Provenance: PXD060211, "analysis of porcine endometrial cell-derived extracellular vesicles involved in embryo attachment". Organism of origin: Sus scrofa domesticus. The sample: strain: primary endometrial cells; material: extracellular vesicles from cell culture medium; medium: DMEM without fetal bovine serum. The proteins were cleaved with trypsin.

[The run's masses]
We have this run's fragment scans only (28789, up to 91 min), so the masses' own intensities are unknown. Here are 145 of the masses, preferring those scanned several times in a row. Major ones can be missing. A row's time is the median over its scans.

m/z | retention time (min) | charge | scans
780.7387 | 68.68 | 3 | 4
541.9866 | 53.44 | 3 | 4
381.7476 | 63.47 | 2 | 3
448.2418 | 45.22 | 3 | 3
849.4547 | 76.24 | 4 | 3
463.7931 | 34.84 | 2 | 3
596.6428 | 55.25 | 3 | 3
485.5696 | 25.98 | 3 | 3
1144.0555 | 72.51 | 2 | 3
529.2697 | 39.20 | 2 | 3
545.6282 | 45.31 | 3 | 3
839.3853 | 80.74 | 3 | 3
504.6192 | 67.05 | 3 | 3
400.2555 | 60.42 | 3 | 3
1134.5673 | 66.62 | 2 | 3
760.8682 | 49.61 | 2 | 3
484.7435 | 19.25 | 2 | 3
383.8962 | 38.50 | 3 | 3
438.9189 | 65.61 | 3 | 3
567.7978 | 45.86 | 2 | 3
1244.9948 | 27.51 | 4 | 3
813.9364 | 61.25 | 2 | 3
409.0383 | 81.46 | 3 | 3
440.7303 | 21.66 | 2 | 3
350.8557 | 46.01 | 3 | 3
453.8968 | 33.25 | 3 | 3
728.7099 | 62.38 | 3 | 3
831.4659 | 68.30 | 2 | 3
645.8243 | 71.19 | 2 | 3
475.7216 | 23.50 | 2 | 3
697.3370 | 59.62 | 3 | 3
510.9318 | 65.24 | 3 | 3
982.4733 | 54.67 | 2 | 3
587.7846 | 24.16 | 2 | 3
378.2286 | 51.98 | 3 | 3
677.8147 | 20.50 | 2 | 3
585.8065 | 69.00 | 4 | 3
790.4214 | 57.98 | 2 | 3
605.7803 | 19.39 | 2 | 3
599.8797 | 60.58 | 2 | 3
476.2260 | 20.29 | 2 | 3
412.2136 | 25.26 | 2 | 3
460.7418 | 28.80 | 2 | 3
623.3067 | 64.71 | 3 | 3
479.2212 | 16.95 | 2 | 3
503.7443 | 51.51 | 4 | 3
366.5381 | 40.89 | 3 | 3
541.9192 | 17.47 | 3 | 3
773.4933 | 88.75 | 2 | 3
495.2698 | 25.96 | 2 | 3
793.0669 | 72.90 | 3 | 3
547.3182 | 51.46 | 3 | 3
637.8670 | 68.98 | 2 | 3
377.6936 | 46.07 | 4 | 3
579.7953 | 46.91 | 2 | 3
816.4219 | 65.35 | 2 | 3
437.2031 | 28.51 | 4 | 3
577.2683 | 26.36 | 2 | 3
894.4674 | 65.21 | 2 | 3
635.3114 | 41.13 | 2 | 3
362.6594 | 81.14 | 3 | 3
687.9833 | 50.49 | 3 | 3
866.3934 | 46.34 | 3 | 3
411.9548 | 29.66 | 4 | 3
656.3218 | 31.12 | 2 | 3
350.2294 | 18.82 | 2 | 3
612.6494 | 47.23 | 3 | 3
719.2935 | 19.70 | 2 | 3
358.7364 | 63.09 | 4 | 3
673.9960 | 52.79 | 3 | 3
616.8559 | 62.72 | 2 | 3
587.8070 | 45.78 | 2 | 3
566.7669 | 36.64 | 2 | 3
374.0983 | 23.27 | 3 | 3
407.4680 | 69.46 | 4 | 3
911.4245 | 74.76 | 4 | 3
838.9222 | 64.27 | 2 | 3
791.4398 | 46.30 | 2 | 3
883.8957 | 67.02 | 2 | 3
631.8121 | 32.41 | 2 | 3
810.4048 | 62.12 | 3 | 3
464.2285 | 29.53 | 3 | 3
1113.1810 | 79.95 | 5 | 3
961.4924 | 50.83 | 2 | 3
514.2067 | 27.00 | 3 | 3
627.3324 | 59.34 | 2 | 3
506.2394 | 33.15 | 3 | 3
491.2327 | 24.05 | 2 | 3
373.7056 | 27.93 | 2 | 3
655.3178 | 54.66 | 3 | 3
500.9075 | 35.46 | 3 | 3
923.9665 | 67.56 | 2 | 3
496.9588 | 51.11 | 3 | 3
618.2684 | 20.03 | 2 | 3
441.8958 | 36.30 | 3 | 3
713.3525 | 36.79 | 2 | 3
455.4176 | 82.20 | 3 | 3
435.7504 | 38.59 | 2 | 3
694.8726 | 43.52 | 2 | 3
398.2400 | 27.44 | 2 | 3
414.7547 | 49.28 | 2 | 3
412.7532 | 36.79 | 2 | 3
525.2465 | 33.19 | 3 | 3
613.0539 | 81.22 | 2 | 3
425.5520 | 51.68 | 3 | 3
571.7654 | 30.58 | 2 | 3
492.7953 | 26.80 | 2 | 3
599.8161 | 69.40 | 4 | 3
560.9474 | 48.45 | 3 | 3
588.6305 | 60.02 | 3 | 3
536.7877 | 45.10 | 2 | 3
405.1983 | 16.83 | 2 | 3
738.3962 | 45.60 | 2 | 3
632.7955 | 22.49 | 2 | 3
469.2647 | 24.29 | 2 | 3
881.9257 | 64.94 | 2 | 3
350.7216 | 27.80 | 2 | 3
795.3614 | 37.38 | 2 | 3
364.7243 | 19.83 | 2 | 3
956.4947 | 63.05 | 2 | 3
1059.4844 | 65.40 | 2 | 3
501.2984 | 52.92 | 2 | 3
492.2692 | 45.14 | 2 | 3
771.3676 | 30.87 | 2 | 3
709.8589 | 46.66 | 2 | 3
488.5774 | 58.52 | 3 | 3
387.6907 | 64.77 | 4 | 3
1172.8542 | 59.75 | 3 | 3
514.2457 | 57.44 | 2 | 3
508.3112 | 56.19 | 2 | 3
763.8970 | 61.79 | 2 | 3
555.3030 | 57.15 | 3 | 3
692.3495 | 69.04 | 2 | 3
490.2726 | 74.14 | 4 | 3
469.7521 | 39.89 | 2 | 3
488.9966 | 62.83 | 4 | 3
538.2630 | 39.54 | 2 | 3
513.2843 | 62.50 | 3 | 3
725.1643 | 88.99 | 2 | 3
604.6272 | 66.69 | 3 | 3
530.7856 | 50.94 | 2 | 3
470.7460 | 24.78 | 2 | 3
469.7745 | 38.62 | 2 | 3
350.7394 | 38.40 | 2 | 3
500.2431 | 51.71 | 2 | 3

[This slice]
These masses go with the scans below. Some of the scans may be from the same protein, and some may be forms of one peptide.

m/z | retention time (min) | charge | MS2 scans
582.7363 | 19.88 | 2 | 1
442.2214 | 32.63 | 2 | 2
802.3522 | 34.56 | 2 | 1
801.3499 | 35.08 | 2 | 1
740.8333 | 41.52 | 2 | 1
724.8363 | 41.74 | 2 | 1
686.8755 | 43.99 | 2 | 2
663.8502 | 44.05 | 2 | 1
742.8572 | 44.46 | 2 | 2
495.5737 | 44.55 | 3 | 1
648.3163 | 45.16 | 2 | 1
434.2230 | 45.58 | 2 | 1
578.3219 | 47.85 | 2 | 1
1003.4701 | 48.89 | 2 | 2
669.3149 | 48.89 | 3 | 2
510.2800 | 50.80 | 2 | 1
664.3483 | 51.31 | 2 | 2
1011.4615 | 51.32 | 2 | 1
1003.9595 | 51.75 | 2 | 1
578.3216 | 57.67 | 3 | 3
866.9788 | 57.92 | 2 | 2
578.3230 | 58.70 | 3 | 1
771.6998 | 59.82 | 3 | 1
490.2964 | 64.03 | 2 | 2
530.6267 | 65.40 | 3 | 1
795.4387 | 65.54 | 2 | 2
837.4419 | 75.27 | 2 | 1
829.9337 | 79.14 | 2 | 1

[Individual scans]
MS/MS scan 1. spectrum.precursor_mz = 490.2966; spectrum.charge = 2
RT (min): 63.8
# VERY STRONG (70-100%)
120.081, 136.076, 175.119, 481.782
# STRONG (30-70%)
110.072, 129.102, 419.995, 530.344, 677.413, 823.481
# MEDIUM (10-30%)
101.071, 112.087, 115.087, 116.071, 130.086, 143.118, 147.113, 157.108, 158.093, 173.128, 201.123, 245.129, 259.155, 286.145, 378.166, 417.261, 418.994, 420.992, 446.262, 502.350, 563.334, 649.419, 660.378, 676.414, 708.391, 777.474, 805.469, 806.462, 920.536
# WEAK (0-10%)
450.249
Candidate: RFLLFQR (confidence 0.99)
Source protein: Uncharacterized protein (A0A8D0HUW8)
Peak identities: {"imm. Q": 101.071, "imm. R-NH3": 112.087, "imm. F": 120.081, "y1-H2O": 157.108, "y1-NH3": 158.093, "y1": 175.119, "b3": 417.261, "y3": 450.249, "precursor-NH3 2+": 481.782, "a4": 502.350, "b4": 530.344, "y4": 563.334, "a5": 649.419, "y5": 676.414, "b5": 677.413, "a6": 777.474, "b6": 805.469, "y6-NH3": 806.462, "y6": 823.481}

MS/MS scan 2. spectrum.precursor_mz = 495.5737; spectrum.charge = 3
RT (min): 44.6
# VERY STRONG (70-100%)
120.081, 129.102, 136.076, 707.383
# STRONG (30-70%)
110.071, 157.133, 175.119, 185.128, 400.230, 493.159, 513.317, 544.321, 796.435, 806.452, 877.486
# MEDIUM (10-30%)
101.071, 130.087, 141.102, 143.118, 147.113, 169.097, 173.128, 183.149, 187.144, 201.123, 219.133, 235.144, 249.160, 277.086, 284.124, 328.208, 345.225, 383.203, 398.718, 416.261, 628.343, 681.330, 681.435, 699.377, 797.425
Candidate: M(+15.99)EDTPVPADLPQR (confidence 0.99)
Source protein: Uroplakin 3B like 2 (UPK3BL2, A0A4X1UIF6)
Peak identities: {"imm. Q": 101.071, "y1": 175.119, "b2": 277.086, "internal-PAD": 284.124, "y3-NH3": 383.203, "y7 2+": 398.718, "y3": 400.230, "b4": 493.159, "y4": 513.317, "y5": 628.343, "y6": 699.377, "y7": 796.435, "y8-H2O": 877.486}
Apparently also in the isolation window: LAVYQAGLR, charge 2, m/z 495.79; its peaks: b2 185.128, y3 345.225, y4 416.261, y5 544.321, y6 707.383, y7 806.452

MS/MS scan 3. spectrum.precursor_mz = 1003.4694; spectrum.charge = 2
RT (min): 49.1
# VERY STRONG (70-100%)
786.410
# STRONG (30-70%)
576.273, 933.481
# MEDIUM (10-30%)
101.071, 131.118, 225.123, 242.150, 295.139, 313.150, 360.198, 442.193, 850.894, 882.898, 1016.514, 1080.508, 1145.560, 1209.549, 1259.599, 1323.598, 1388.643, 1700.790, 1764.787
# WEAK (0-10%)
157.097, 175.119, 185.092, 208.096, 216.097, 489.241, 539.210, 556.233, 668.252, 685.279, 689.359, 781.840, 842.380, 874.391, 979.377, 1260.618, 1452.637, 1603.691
Candidate: LQPSQENEM(+15.99)FPISENAR (confidence 0.99)
Source protein: Uncharacterized protein (A0A8D0HUW8)
Peak identities: {"imm. Q": 101.071, "internal-PS-CO": 157.097, "y1": 175.119, "internal-PS": 185.092, "internal-SQ": 216.097, "b2-NH3": 225.123, "b2": 242.150, "internal-QPS-H2O": 295.139, "internal-QPS": 313.150, "y3": 360.198, "internal-PSQE": 442.193, "y4": 489.241, "internal-PSQEN": 556.233, "y5": 576.273, "internal-PSQENE": 685.279, "y6": 689.359, "y13-H2O 2+": 781.840, "y7": 786.410, "y15-CH4SO 2+": 850.894, "y15-NH3 2+": 874.391, "y15 2+": 882.898, "y8": 933.481, "y9-CH4SO": 1016.514, "y9": 1080.508, "y10-CH4SO": 1145.560, "y10": 1209.549, "y11-CH4SO": 1259.599, "y11": 1323.598, "y12-CH4SO": 1388.643, "y12": 1452.637, "y15-CH4SO": 1700.790, "y15": 1764.787}

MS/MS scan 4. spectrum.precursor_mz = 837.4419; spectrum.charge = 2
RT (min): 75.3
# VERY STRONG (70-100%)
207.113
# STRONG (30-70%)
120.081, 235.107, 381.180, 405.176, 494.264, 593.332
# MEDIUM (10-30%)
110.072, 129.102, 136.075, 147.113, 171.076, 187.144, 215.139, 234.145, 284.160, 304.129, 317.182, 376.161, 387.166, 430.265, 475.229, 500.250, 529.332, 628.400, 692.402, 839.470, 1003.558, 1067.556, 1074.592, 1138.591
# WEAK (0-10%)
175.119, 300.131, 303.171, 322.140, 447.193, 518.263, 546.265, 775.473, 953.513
Candidate: SFSTLANNFVVIM(+15.99)SK (confidence 0.90)
Source protein: Uncharacterized protein (A0A8D0HUW8)
Peak identities: {"imm. F": 120.081, "y1-H2O": 129.102, "y1": 147.113, "internal-TL-CO": 187.144, "a2": 207.113, "internal-TL": 215.139, "y2": 234.145, "b2": 235.107, "internal-ANN": 300.131, "b3-H2O": 304.129, "y3-CH4SO": 317.182, "b3": 322.140, "internal-NNF": 376.161, "y3": 381.180, "b4-H2O": 405.176, "y4-CH4SO": 430.265, "internal-NNFV": 475.229, "y4": 494.264, "b5-H2O": 518.263, "y5-CH4SO": 529.332, "y5": 593.332, "y6-CH4SO": 628.400, "y6": 692.402, "y7-CH4SO": 775.473, "y7": 839.470, "y8": 953.513, "y9-CH4SO": 1003.558, "y9": 1067.556, "y10-CH4SO": 1074.592, "y10": 1138.591}

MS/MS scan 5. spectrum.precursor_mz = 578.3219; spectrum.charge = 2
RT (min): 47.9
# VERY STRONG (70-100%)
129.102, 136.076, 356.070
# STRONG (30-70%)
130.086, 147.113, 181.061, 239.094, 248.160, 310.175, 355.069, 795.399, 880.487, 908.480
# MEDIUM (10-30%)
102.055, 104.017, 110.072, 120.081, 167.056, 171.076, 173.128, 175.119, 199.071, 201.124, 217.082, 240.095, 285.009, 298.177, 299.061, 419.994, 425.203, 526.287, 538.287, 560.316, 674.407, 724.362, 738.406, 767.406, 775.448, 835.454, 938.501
Candidate: (-17.03)-QLDREVALTK (confidence 0.90)
Source protein: Uncharacterized protein (A0A8D0HUW8)
Peak identities: {"imm. E": 102.055, "y1-H2O": 129.102, "y1-NH3": 130.086, "y1": 147.113, "y2": 248.160, "b6": 724.362, "a7": 767.406, "b7": 795.399, "a8": 880.487, "b8": 908.480}

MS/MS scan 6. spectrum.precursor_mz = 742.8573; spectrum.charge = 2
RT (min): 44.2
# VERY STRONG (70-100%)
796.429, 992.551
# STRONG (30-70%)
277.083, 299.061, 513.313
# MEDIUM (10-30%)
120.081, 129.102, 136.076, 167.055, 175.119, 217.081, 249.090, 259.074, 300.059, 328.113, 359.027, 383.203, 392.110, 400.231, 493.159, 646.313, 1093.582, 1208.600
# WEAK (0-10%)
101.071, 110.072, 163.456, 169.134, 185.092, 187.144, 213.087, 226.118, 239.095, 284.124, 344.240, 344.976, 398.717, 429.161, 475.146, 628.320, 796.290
The same neutral mass as scan 2, at another charge and at about the same time. Recurring here: scan 2's b2, b4, y1, y3, y4, y7 and y7 2+.
Candidate: M(+15.99)EDTPVPADLPQR (confidence 0.99)
Source protein: Uroplakin 3B like 2 (UPK3BL2, A0A4X1UIF6)
Peak identities: {"imm. Q": 101.071, "y1": 175.119, "b2-CH4SO": 213.087, "internal-DT": 217.081, "internal-PQ": 226.118, "a2": 249.090, "b2-H2O": 259.074, "b2": 277.083, "internal-PAD": 284.124, "b3-CH4SO": 328.113, "y3-NH3": 383.203, "b3": 392.110, "y7 2+": 398.717, "y3": 400.231, "b4-CH4SO": 429.161, "b4-H2O": 475.146, "b4": 493.159, "y4": 513.313, "y7": 796.429, "y9": 992.551, "y10": 1093.582}

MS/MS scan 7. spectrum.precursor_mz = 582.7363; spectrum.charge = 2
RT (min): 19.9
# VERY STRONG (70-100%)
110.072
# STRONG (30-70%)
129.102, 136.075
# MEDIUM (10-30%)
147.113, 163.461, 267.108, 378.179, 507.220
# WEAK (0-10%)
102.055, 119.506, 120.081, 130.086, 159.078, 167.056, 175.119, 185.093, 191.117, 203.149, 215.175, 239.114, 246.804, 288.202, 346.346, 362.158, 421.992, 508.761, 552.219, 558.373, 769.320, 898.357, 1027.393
Candidate: HEEFDEGC[+71.0371]K (confidence 0.90)
Source protein: Glyoxalase domain-containing protein 4 (A0A480YQJ2)
Peak identities: {"imm. E": 102.055, "imm. H": 110.072, "imm. F": 120.081, "y1-H2O": 129.102, "y1-NH3": 130.086, "y1": 147.113, "a2": 239.114, "b2": 267.108, "y3": 378.179, "y4": 507.220, "y6": 769.320, "y7": 898.357, "y8": 1027.393}

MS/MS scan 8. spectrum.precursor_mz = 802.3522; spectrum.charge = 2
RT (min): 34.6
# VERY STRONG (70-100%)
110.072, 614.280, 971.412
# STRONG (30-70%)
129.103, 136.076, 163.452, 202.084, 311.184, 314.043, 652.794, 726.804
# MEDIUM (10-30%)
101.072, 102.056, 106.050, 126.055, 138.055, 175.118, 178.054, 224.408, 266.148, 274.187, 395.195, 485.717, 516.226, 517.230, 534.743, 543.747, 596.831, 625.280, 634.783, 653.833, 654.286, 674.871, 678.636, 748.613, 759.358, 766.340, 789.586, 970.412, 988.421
Candidate: YNTHHTFSPPAEGGS via the M+2 peak (confidence 0.45)
Source protein: Uroplakin 3B like 2 (UPK3BL2, A0A4X1UIF6), if the peptide is right
Peak identities: {"imm. E": 102.056, "y1": 106.050, "imm. H": 110.072, "imm. Y": 136.076, "y3-H2O": 202.084, "internal-PPAE": 395.195, "b8-H2O 2+": 485.717, "b4": 516.226, "y6": 517.230, "y11-H2O 2+": 534.743, "y11 2+": 543.747, "y7": 614.280, "b8-H2O": 970.412, "b8-NH3": 971.412, "b8": 988.421}

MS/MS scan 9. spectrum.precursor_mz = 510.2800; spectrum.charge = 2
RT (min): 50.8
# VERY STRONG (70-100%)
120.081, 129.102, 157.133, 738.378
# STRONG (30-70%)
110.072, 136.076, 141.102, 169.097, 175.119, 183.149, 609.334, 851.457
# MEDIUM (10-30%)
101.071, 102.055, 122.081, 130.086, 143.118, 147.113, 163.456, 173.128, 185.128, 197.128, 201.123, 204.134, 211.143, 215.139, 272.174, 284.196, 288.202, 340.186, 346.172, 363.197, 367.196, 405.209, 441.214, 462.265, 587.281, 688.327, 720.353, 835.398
Candidate: APLEFVTSR (confidence 0.99)
Source protein: ADP-dependent glucokinase (ADPGK, A0A0B8RT97)
Peak identities: {"imm. E": 102.055, "imm. F": 120.081, "a2": 141.102, "b2": 169.097, "y1": 175.119, "internal-PLE": 340.186, "y3-NH3": 346.172, "y3": 363.197, "y4": 462.265, "y5": 609.334, "y6": 738.378, "y7": 851.457}
Apparently also in the isolation window: AIFTGYYGK, charge 2, m/z 510.26; its peaks: y1 147.113, b2 185.128, y2 204.134, y3 367.196, y5 587.281, y6 688.327, y7 835.398

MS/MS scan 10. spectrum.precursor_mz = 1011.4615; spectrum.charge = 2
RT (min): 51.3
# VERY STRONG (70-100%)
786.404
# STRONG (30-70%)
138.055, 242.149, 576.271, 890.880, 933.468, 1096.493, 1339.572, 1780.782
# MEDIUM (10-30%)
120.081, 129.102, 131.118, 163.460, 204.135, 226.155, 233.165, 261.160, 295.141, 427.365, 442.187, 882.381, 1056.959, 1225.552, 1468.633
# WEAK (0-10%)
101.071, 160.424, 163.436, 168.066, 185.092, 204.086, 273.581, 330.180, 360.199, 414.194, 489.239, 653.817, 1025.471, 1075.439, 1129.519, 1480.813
Relative to scan 3, this peptide measures about 15.98 Da heavier. Recurring here: that scan's b2, y3, y4, y5, y7 and y8. Moved by the same mass: scan 3's y9 to 1096.493, y10 to 1225.552, y11 to 1339.572, y12 to 1468.633, y15 to 1780.782.
Candidate: LQPSQENEM(+31.99)FPISENAR (confidence 0.90)
Source protein: Uncharacterized protein (A0A8D0HUW8)
Peak identities: {"imm. Q": 101.071, "imm. F": 120.081, "internal-PS": 185.092, "b2": 242.149, "y3": 360.199, "y4": 489.239, "y5": 576.271, "y7": 786.404, "y15-NH3 2+": 882.381, "y15 2+": 890.880, "y8": 933.468, "y9": 1096.493, "y10": 1225.552, "y11": 1339.572, "y12": 1468.633, "y15": 1780.782}

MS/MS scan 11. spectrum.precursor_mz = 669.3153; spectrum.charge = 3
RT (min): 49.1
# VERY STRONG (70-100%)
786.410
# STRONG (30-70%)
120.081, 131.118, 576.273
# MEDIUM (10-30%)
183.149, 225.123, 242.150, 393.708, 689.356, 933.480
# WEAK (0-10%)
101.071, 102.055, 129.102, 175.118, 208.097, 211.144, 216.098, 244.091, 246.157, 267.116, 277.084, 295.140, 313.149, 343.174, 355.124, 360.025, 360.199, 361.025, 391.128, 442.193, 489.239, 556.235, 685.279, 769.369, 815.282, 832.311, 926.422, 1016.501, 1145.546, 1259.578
Same neutral mass as scan 3, in a different charge state and at about the same time. Shared peaks include that scan's b2, y1, y3, y4, y5, y6, y7 and y8.
Candidate: LQPSQENEM(+15.99)FPISENAR (confidence 0.99)
Source protein: Uncharacterized protein (A0A8D0HUW8)
Peak identities: {"imm. Q": 101.071, "imm. E": 102.055, "imm. F": 120.081, "y1": 175.118, "internal-PI-CO": 183.149, "internal-PI": 211.144, "internal-SQ": 216.098, "b2-NH3": 225.123, "b2": 242.150, "internal-EN": 244.091, "y2": 246.157, "internal-EM(+15.99)": 277.084, "internal-QPS-H2O": 295.140, "internal-QPS": 313.149, "y3-NH3": 343.174, "y3": 360.199, "internal-NEM(+15.99)": 391.128, "y7 2+": 393.708, "internal-PSQE": 442.193, "y4": 489.239, "internal-PSQEN": 556.235, "y5": 576.273, "internal-PSQENE": 685.279, "y6": 689.356, "y7": 786.410, "b8": 926.422, "y8": 933.480}

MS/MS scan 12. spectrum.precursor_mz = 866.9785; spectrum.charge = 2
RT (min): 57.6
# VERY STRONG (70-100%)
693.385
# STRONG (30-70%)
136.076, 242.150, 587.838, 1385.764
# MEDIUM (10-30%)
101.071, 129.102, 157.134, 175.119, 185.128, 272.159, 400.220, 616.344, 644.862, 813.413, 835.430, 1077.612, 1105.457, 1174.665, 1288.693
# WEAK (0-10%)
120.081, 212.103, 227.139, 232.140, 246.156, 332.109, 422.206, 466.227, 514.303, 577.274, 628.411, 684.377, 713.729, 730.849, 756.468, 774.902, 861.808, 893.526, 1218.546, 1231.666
Candidate: ALYPGGPPSHQLQVLR (confidence 0.99)
Source protein: Uroplakin 3B like 2 (UPK3BL2, A0A4X1UIF6)
Peak identities: {"imm. Q": 101.071, "imm. Y": 136.076, "a2": 157.134, "y1": 175.119, "b2": 185.128, "internal-PGG": 212.103, "internal-QL": 242.150, "y10 2+": 587.838, "y11 2+": 616.344, "y5": 628.411, "y12 2+": 644.862, "y13-H2O 2+": 684.377, "y13 2+": 693.385, "y6": 756.468, "y14 2+": 774.902, "y7": 893.526, "y9": 1077.612, "y10": 1174.665, "y11": 1231.666, "y12": 1288.693, "y13": 1385.764}

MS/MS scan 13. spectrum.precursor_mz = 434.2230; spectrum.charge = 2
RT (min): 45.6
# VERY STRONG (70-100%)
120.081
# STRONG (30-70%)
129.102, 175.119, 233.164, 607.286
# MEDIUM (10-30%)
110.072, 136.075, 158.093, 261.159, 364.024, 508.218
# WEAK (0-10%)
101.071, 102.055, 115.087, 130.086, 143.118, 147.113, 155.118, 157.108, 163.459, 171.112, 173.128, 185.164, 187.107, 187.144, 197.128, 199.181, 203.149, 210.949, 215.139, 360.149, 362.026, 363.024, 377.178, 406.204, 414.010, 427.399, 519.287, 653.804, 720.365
Candidate: FLVMSDR (confidence 0.98)
Source protein: Uroplakin 3B like 2 (UPK3BL2, A0A4X1UIF6)
Peak identities: {"imm. F": 120.081, "y1-H2O": 157.108, "y1-NH3": 158.093, "y1": 175.119, "a2": 233.164, "b2": 261.159, "y3-NH3": 360.149, "y3": 377.178, "y4": 508.218, "y5": 607.286, "y6": 720.365}

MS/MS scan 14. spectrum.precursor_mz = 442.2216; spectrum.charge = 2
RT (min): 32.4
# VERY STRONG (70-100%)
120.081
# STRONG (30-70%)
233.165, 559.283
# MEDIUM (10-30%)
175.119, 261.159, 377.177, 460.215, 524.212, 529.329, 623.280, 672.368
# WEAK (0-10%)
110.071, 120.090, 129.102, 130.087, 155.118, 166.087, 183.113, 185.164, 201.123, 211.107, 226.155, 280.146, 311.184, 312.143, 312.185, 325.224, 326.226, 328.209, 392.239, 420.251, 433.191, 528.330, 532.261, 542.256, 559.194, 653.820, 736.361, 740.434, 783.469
Compared with scan 13, this peptide measures about 16.00 Da heavier. Shared peaks include scan 13's b2, y1 and y3. Shifted by that mass: that scan's y4 to 524.212, y5 to 623.280, y6 to 736.361.
Candidate: FLVM(+15.99)SDR (confidence 0.99)
Source protein: Uroplakin 3B like 2 (UPK3BL2, A0A4X1UIF6)
Peak identities: {"imm. F": 120.081, "y1": 175.119, "a2": 233.165, "b2": 261.159, "y5-CH4SO 2+": 280.146, "y5 2+": 312.143, "y3": 377.177, "y4-CH4SO": 460.215, "y4": 524.212, "y5-CH4SO": 559.283, "y5": 623.280, "y6-CH4SO": 672.368, "y6": 736.361}

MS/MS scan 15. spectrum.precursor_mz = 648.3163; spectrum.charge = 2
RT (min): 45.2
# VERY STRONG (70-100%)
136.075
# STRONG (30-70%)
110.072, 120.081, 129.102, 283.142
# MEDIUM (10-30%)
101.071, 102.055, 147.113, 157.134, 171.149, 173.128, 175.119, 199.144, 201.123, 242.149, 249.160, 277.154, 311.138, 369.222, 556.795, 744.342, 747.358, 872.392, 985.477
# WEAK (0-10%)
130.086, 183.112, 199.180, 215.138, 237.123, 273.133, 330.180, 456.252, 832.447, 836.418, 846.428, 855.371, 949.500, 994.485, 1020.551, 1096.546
Candidate: FYLQNC[+71.0371]SPPR (confidence 0.90)
Source protein: Glyoxalase domain-containing protein 4 (A0A480YQJ2)
Peak identities: {"imm. Q": 101.071, "imm. F": 120.081, "imm. Y": 136.075, "y1": 175.119, "internal-LQ": 242.149, "internal-YL-CO": 249.160, "internal-YL": 277.154, "a2": 283.142, "b2": 311.138, "y3": 369.222, "y4": 456.252, "y6": 744.342, "y7-NH3": 855.371, "y7": 872.392, "y8": 985.477}

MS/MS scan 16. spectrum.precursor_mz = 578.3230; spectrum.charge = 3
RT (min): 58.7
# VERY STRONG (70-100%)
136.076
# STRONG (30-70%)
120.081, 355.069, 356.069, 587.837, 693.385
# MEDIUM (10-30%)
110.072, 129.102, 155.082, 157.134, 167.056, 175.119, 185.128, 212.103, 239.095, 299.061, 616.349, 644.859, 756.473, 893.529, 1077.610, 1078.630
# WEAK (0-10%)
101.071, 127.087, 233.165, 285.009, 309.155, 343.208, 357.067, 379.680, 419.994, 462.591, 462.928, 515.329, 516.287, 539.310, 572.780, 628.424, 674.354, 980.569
The same neutral mass as scan 12, in a different charge state. The peaks in common include scan 12's y1, y6, y7, y9, y10 2+, y11 2+, y12 2+ and y13 2+.
Candidate: ALYPGGPPSHQLQVLR (confidence 0.99)
Source protein: Uroplakin 3B like 2 (UPK3BL2, A0A4X1UIF6)
Peak identities: {"imm. Q": 101.071, "imm. H": 110.072, "internal-PG-CO": 127.087, "imm. Y": 136.076, "internal-PG": 155.082, "a2": 157.134, "y1": 175.119, "b2": 185.128, "internal-PGG": 212.103, "internal-PGGP": 309.155, "y13 3+": 462.591, "y13 3+ isotope": 462.928, "y4": 515.329, "y9 2+": 539.310, "y10 2+": 587.837, "y11 2+": 616.349, "y12 2+": 644.859, "y13 2+": 693.385, "y6": 756.473, "y7": 893.529, "y8": 980.569, "y9": 1077.610}

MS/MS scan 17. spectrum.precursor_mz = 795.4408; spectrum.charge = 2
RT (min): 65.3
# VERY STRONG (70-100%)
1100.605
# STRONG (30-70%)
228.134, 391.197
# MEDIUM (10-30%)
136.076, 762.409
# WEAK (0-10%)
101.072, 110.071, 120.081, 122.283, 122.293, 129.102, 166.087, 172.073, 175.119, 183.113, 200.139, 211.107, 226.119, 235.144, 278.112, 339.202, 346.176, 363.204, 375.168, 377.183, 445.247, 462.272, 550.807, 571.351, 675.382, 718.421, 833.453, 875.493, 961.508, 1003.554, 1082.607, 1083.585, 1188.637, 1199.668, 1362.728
Candidate: INYVPQLSSATLAGR (confidence 0.90)
Source protein: Uroplakin 3B like 2 (UPK3BL2, A0A4X1UIF6)
Peak identities: {"imm. Q": 101.072, "imm. Y": 136.076, "y1": 175.119, "a2": 200.139, "b2-NH3": 211.107, "internal-PQ": 226.119, "b2": 228.134, "internal-NY": 278.112, "internal-PQL": 339.202, "a3": 363.204, "internal-NYV": 377.183, "b3": 391.197, "y11 2+": 550.807, "y7": 675.382, "y8": 762.409, "y9": 875.493, "y10": 1003.554, "y11-NH3": 1083.585, "y11": 1100.605, "y12": 1199.668, "y13": 1362.728}
Apparently also in the isolation window: VSSQNIQDFPSVLR, charge 2, m/z 795.42; its peaks: y6 718.421, y7 833.453, y8 961.508, y10 1188.637

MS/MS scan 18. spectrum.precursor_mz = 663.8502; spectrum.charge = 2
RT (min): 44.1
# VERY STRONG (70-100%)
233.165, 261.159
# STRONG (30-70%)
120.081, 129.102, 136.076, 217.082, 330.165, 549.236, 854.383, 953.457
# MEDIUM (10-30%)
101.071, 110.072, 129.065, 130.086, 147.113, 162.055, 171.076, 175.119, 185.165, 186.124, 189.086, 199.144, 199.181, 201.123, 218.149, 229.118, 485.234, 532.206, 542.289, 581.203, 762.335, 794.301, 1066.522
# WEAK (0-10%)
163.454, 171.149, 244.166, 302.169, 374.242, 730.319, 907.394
Candidate: LFIVGSNSSSSTK (confidence 0.90)
Source protein: Glutamate--cysteine ligase regulatory subunit (GCLM, A0A8D0PAP8)
Peak identities: {"imm. F": 120.081, "y1-H2O": 129.102, "y1-NH3": 130.086, "y1": 147.113, "a2": 233.165, "b2": 261.159, "b3": 374.242, "y9": 854.383, "y10": 953.457}

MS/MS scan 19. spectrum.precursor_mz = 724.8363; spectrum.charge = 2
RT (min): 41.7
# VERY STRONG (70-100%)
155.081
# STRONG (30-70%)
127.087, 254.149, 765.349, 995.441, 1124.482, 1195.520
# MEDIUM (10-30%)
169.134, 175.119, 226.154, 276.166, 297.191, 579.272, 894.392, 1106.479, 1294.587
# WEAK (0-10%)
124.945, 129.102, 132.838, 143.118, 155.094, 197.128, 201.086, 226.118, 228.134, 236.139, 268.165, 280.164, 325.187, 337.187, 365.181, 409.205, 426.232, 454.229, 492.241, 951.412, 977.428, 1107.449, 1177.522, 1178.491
Candidate: GPVAETEWSSETR (confidence 0.99)
Source protein: Uroplakin 3B like 2 (UPK3BL2, A0A4X1UIF6)
Peak identities: {"a2": 127.087, "b2": 155.081, "internal-PV-CO": 169.134, "y1": 175.119, "internal-PV": 197.128, "internal-AE": 201.086, "a3": 226.154, "b3-H2O": 236.139, "b3": 254.149, "internal-PVA": 268.165, "y2": 276.166, "a4": 297.191, "b4": 325.187, "a5": 426.232, "b5": 454.229, "y4": 492.241, "y5": 579.272, "y6": 765.349, "y7": 894.392, "y8-H2O": 977.428, "y8": 995.441, "y9-H2O": 1106.479, "y9-NH3": 1107.449, "y9": 1124.482, "y10-NH3": 1178.491, "y10": 1195.520, "y11": 1294.587}

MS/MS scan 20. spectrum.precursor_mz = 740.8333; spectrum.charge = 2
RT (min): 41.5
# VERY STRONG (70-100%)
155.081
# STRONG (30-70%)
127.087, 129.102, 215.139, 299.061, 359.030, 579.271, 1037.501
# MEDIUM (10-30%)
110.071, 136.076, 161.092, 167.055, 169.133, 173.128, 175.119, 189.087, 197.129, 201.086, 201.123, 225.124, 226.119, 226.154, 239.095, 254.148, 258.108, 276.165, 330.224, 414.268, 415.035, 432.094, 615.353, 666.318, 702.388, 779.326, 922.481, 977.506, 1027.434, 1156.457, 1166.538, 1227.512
Against scan 19, the neutral mass is about 31.99 Da heavier. Shared peaks include scan 19's b2, b3, y1, y2 and y5. Moved by the same mass: scan 19's y8 to 1027.434, y9 to 1156.457, y10 to 1227.512.
Candidate: GPVAETEW(+31.99)SSETR (confidence 0.85)
Source protein: Uroplakin 3B like 2 (UPK3BL2, A0A4X1UIF6)
Peak identities: {"a2": 127.087, "b2": 155.081, "y1": 175.119, "a3": 226.154, "b3": 254.148, "y2": 276.165, "y5": 579.271, "b7-H2O": 666.318, "y6-H2O": 779.326, "y8": 1027.434, "y9": 1156.457, "y10": 1227.512}

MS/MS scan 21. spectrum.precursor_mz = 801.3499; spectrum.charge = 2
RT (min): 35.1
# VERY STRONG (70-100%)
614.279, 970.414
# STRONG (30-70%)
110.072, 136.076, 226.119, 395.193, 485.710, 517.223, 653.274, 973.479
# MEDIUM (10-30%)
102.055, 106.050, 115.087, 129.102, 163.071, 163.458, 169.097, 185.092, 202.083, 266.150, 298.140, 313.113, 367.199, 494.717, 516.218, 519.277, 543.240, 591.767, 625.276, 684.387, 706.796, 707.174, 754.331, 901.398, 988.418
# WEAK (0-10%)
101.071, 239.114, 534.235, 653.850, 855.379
Candidate: YNTHHTFSPPAEGGS (confidence 0.99)
Source protein: Uroplakin 3B like 2 (UPK3BL2, A0A4X1UIF6)
Peak identities: {"imm. E": 102.055, "y1": 106.050, "imm. H": 110.072, "imm. Y": 136.076, "y2": 163.071, "internal-PA": 169.097, "internal-SP": 185.092, "y3-H2O": 202.083, "internal-TH": 239.114, "internal-PPA": 266.150, "internal-PAE": 298.140, "internal-PPAE": 395.193, "b8-H2O 2+": 485.710, "b8 2+": 494.717, "b4": 516.218, "y6": 517.223, "b9-H2O 2+": 534.235, "b9 2+": 543.240, "b10 2+": 591.767, "y7": 614.279, "b5": 653.274, "b6": 754.331, "b7": 901.398, "b8-H2O": 970.414, "b8": 988.418}

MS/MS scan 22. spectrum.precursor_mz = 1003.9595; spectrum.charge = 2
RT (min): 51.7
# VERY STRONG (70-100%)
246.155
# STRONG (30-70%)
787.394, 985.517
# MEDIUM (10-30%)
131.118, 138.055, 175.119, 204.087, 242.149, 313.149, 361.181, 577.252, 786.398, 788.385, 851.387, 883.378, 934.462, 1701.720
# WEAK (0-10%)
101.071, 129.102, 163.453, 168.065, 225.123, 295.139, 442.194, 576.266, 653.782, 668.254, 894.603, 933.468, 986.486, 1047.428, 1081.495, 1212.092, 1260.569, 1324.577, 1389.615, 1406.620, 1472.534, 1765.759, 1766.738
Relative to scan 3, this peptide measures about 0.98 Da heavier. Recurring here: scan 3's b2 and y1. Shifted by that mass: that scan's y3 to 361.181, y5 to 577.252, y7 to 787.394, y8 to 934.462, y9 to 1081.495.
Candidate: LQPSQENEM(+15.99)FPISEN(+0.98)AR (confidence 0.99)
Source protein: Uncharacterized protein (A0A8D0HUW8)
Peak identities: {"imm. Q": 101.071, "y1": 175.119, "b2-NH3": 225.123, "b2": 242.149, "y2": 246.155, "internal-QPS-H2O": 295.139, "internal-QPS": 313.149, "y3": 361.181, "internal-PSQE": 442.194, "y5": 577.252, "y11-H2O 2+": 653.782, "y7": 787.394, "y15-CH4SO 2+": 851.387, "y15 2+": 883.378, "y8": 934.462, "y9": 1081.495, "y11": 1324.577, "y12-CH4SO": 1389.615, "y15": 1765.759}

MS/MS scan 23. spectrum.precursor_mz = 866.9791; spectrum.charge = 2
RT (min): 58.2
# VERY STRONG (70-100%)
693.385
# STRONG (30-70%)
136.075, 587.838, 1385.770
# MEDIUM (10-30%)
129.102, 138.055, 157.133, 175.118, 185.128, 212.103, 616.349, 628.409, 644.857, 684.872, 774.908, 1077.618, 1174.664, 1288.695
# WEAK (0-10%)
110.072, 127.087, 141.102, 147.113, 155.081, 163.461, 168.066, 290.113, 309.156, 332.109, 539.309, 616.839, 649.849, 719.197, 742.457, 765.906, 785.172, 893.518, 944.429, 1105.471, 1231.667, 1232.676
The same precursor as scan 12. Shared peaks include scan 12's y10 2+, y11, y11 2+, y12, y12 2+, y13, y13 2+ and y14 2+.
Candidate: ALYPGGPPSHQLQVLR (confidence 0.99)
Source protein: Uroplakin 3B like 2 (UPK3BL2, A0A4X1UIF6)
Peak identities: {"imm. H": 110.072, "internal-PG-CO": 127.087, "imm. Y": 136.075, "internal-PG": 155.081, "a2": 157.133, "y1": 175.118, "b2": 185.128, "internal-PGG": 212.103, "internal-PGGP": 309.156, "y9 2+": 539.309, "y10 2+": 587.838, "y11 2+": 616.349, "y5": 628.409, "y12 2+": 644.857, "y13-NH3 2+": 684.872, "y13 2+": 693.385, "y14-H2O 2+": 765.906, "y14 2+": 774.908, "y7": 893.518, "y9": 1077.618, "y10": 1174.664, "y11": 1231.667, "y11 isotope": 1232.676, "y12": 1288.695, "y13": 1385.770}

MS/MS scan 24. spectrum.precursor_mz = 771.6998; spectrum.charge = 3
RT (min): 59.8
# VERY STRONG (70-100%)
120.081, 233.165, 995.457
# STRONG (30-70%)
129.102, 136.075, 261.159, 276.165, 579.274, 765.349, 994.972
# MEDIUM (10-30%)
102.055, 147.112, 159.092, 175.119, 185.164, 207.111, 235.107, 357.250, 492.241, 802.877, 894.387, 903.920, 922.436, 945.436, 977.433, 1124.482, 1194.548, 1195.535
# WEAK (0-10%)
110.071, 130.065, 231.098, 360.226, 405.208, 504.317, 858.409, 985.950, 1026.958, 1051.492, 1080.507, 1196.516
Compared with scan 14, the neutral mass is about 1429.65 Da heavier. Shared peaks include that scan's b2 and y1. Shifted by that mass, divided by the ion's charge: scan 14's y5 2+ to 1026.958 (y18 2+ here).
Candidate: FLVM(+15.99)SDRGPVAETEWSSETR (confidence 0.99)
Source protein: Uroplakin 3B like 2 (UPK3BL2, A0A4X1UIF6)
Peak identities: {"imm. E": 102.055, "imm. F": 120.081, "imm. W": 159.092, "y1": 175.119, "internal-ET": 231.098, "a2": 233.165, "b2": 261.159, "y2": 276.165, "b3": 360.226, "y3": 405.208, "y4": 492.241, "y5": 579.274, "y6": 765.349, "y14 2+": 802.877, "y7": 894.387, "y16 2+": 903.920, "b8": 922.436, "y17-CH4SO 2+": 945.436, "y17 2+": 977.433, "y18-CH4SO 2+": 994.972, "y8": 995.457, "y18 2+": 1026.958, "y9": 1124.482, "y10": 1195.535}

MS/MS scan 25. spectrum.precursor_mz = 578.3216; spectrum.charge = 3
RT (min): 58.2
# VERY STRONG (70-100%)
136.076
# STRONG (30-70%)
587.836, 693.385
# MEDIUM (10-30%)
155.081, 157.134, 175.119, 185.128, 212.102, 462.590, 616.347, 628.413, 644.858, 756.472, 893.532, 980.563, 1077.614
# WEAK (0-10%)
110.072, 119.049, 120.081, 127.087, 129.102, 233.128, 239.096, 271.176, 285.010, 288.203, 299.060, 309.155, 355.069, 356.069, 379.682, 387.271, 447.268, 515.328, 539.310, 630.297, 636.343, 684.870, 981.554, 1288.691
Same neutral mass as scan 12, at another charge. The peaks in common include that scan's y5, y6, y7, y9, y10 2+, y11 2+, y12 2+ and y13 2+.
Candidate: ALYPGGPPSHQLQVLR (confidence 0.99)
Source protein: Uroplakin 3B like 2 (UPK3BL2, A0A4X1UIF6)
Peak identities: {"imm. H": 110.072, "internal-PG-CO": 127.087, "imm. Y": 136.076, "internal-PG": 155.081, "a2": 157.134, "y1": 175.119, "b2": 185.128, "internal-PGG": 212.102, "y2-NH3": 271.176, "y2": 288.203, "internal-PGGP": 309.155, "y3": 387.271, "y7 2+": 447.268, "y13 3+": 462.590, "y4": 515.328, "y9 2+": 539.310, "y10 2+": 587.836, "y11 2+": 616.347, "y5": 628.413, "y12-NH3 2+": 636.343, "y12 2+": 644.858, "y13-NH3 2+": 684.870, "y13 2+": 693.385, "y6": 756.472, "y7": 893.532, "y8": 980.563, "y9": 1077.614}

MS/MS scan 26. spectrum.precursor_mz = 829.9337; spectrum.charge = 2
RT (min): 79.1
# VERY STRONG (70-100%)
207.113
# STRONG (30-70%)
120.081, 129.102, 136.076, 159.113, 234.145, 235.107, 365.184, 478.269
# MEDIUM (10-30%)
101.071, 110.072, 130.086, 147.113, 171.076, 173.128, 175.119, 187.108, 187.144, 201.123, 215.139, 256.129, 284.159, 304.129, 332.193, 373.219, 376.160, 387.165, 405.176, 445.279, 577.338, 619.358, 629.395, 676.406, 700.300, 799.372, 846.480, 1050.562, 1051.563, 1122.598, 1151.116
Candidate: SFSTLANNFVVIMSK via the M+1 peak (confidence 0.99)
Source protein: Uncharacterized protein (A0A8D0HUW8)
Peak identities: {"imm. F": 120.081, "y1-H2O": 129.102, "y1-NH3": 130.086, "y1": 147.113, "internal-TL-CO": 187.144, "a2": 207.113, "internal-TL": 215.139, "y2": 234.145, "b2": 235.107, "b3-H2O": 304.129, "y3": 365.184, "internal-NNF": 376.160, "b4-H2O": 405.176, "y4": 478.269, "y5": 577.338, "y6": 676.406, "y9": 1051.563, "y10": 1122.598}

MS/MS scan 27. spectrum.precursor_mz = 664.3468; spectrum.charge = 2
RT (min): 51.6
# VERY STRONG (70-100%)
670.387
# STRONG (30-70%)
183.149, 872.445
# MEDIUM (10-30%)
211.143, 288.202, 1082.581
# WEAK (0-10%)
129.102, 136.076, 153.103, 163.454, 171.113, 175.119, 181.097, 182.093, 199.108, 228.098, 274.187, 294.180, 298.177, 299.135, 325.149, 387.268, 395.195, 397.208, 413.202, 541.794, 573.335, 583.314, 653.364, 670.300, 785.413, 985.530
Candidate: GSTPISDPGELVR (confidence 0.99)
Source protein: Uroplakin 3B like 2 (UPK3BL2, A0A4X1UIF6)
Peak identities: {"internal-TP-CO": 171.113, "y1": 175.119, "internal-TP-H2O": 181.097, "internal-PI-CO": 183.149, "internal-TP": 199.108, "internal-PI": 211.143, "b3-H2O": 228.098, "y2": 274.187, "internal-PIS": 298.177, "b4-H2O": 325.149, "y3": 387.268, "internal-PGEL": 397.208, "internal-PISD": 413.202, "y10 2+": 541.794, "y5": 573.335, "y11-H2O 2+": 583.314, "y6-NH3": 653.364, "y6": 670.387, "y7": 785.413, "y8": 872.445, "y9": 985.530, "y10": 1082.581}

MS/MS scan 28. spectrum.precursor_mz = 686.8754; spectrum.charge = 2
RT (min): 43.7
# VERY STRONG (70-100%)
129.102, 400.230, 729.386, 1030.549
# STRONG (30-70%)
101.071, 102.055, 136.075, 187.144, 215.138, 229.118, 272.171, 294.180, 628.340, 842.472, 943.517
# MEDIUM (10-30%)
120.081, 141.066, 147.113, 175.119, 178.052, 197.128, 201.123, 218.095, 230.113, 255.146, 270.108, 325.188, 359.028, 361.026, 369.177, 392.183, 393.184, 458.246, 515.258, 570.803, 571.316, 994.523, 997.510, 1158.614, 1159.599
Candidate: LTQSTLTLDQPR (confidence 0.99)
Source protein: Uroplakin 3B like 2 (UPK3BL2, A0A4X1UIF6)
Peak identities: {"imm. Q": 101.071, "y1": 175.119, "a2": 187.144, "b2-H2O": 197.128, "internal-LD-CO": 201.123, "b2": 215.138, "internal-LD": 229.118, "internal-TQ": 230.113, "y2-NH3": 255.146, "y2": 272.171, "b3-H2O": 325.188, "y3": 400.230, "y4": 515.258, "y10-H2O 2+": 570.803, "y5": 628.340, "y6": 729.386, "y7": 842.472, "y8": 943.517, "y9": 1030.549, "y10": 1158.614}

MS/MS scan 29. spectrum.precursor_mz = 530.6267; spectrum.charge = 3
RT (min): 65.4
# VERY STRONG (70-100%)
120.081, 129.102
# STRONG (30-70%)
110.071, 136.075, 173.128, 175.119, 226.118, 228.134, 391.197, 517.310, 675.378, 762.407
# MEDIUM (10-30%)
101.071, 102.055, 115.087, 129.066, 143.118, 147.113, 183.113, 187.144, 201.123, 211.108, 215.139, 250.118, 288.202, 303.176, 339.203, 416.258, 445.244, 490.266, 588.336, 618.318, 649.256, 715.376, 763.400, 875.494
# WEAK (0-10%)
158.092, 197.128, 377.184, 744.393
The same neutral mass as scan 17, in a different charge state and at about the same time. The peaks in common include scan 17's b2, b3, y1, y7, y8 and y9.
Candidate: INYVPQLSSATLAGR (confidence 0.99)
Source protein: Uroplakin 3B like 2 (UPK3BL2, A0A4X1UIF6)
Peak identities: {"imm. Q": 101.071, "internal-AG": 129.066, "imm. Y": 136.075, "y1-NH3": 158.092, "internal-LS-CO": 173.128, "y1": 175.119, "internal-LS-H2O": 183.113, "internal-TL-CO": 187.144, "internal-VP": 197.128, "internal-LS": 201.123, "b2-NH3": 211.108, "internal-TL": 215.139, "internal-PQ": 226.118, "b2": 228.134, "y3": 303.176, "internal-PQL": 339.203, "internal-NYV": 377.184, "b3": 391.197, "y4": 416.258, "b4": 490.266, "y5": 517.310, "y7": 675.378, "b6": 715.376, "y8-H2O": 744.393, "y8": 762.407, "y9": 875.494}

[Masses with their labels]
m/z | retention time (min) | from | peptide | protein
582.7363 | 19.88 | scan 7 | HEEFDEGC[+71.0371]K | Glyoxalase domain-containing protein 4 (A0A480YQJ2)
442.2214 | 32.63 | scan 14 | FLVM(+15.99)SDR | UPK3BL2
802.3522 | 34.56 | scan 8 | YNTHHTFSPPAEGGS via the M+2 peak (only a guess) | UPK3BL2, if the peptide is right
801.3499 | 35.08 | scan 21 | YNTHHTFSPPAEGGS | UPK3BL2
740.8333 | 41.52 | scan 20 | GPVAETEW(+31.99)SSETR | UPK3BL2
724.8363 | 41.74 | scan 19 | GPVAETEWSSETR | UPK3BL2
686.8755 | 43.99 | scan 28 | LTQSTLTLDQPR | UPK3BL2
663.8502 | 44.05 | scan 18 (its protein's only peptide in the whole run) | LFIVGSNSSSSTK | GCLM (rests on one peptide)
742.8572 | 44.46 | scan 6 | M(+15.99)EDTPVPADLPQR | UPK3BL2
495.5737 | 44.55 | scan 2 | M(+15.99)EDTPVPADLPQR | UPK3BL2
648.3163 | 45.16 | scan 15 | FYLQNC[+71.0371]SPPR | Glyoxalase domain-containing protein 4 (A0A480YQJ2)
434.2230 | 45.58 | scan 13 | FLVMSDR | UPK3BL2
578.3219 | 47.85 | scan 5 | (-17.03)-QLDREVALTK | Uncharacterized protein (A0A8D0HUW8)
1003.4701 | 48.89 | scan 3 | LQPSQENEM(+15.99)FPISENAR | Uncharacterized protein (A0A8D0HUW8)
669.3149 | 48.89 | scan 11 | LQPSQENEM(+15.99)FPISENAR | Uncharacterized protein (A0A8D0HUW8)
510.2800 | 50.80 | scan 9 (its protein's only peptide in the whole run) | APLEFVTSR | ADPGK (rests on one peptide)
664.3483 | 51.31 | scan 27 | GSTPISDPGELVR | UPK3BL2
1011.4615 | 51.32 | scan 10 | LQPSQENEM(+31.99)FPISENAR | Uncharacterized protein (A0A8D0HUW8)
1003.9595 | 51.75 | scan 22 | LQPSQENEM(+15.99)FPISEN(+0.98)AR | Uncharacterized protein (A0A8D0HUW8)
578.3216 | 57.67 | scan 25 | ALYPGGPPSHQLQVLR | UPK3BL2
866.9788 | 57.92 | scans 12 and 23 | ALYPGGPPSHQLQVLR | UPK3BL2
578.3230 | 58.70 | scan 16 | ALYPGGPPSHQLQVLR | UPK3BL2
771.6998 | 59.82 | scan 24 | FLVM(+15.99)SDRGPVAETEWSSETR | UPK3BL2
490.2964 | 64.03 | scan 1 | RFLLFQR | Uncharacterized protein (A0A8D0HUW8)
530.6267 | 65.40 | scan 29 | INYVPQLSSATLAGR | UPK3BL2
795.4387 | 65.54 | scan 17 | INYVPQLSSATLAGR | UPK3BL2
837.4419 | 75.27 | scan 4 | SFSTLANNFVVIM(+15.99)SK | Uncharacterized protein (A0A8D0HUW8)
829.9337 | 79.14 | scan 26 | SFSTLANNFVVIMSK via the M+1 peak | Uncharacterized protein (A0A8D0HUW8)

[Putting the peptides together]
- Scans 1, 3, 4, 5, 10, 11, 22 and 26: 4 peptides of Uncharacterized protein (A0A8D0HUW8). These scans cover residues 135-166, 168-174 and 178-187 of its 205 residues.
- Scans 2, 6, 12, 13, 14, 16, 17, 19, 20, 21, 23, 24, 25, 27, 28 and 29: 9 peptides of Uroplakin 3B like 2 (UPK3BL2, A0A4X1UIF6). These scans cover residues 228-254, 287-299, 310-325, 353-372, 421-433 and 437-451 of its 451 residues. Scan 8 may belong here too.
- Scans 7 and 15: 2 peptides of Glyoxalase domain-containing protein 4 (A0A480YQJ2). These scans cover residues 55-63 and 146-155 of its 319 residues.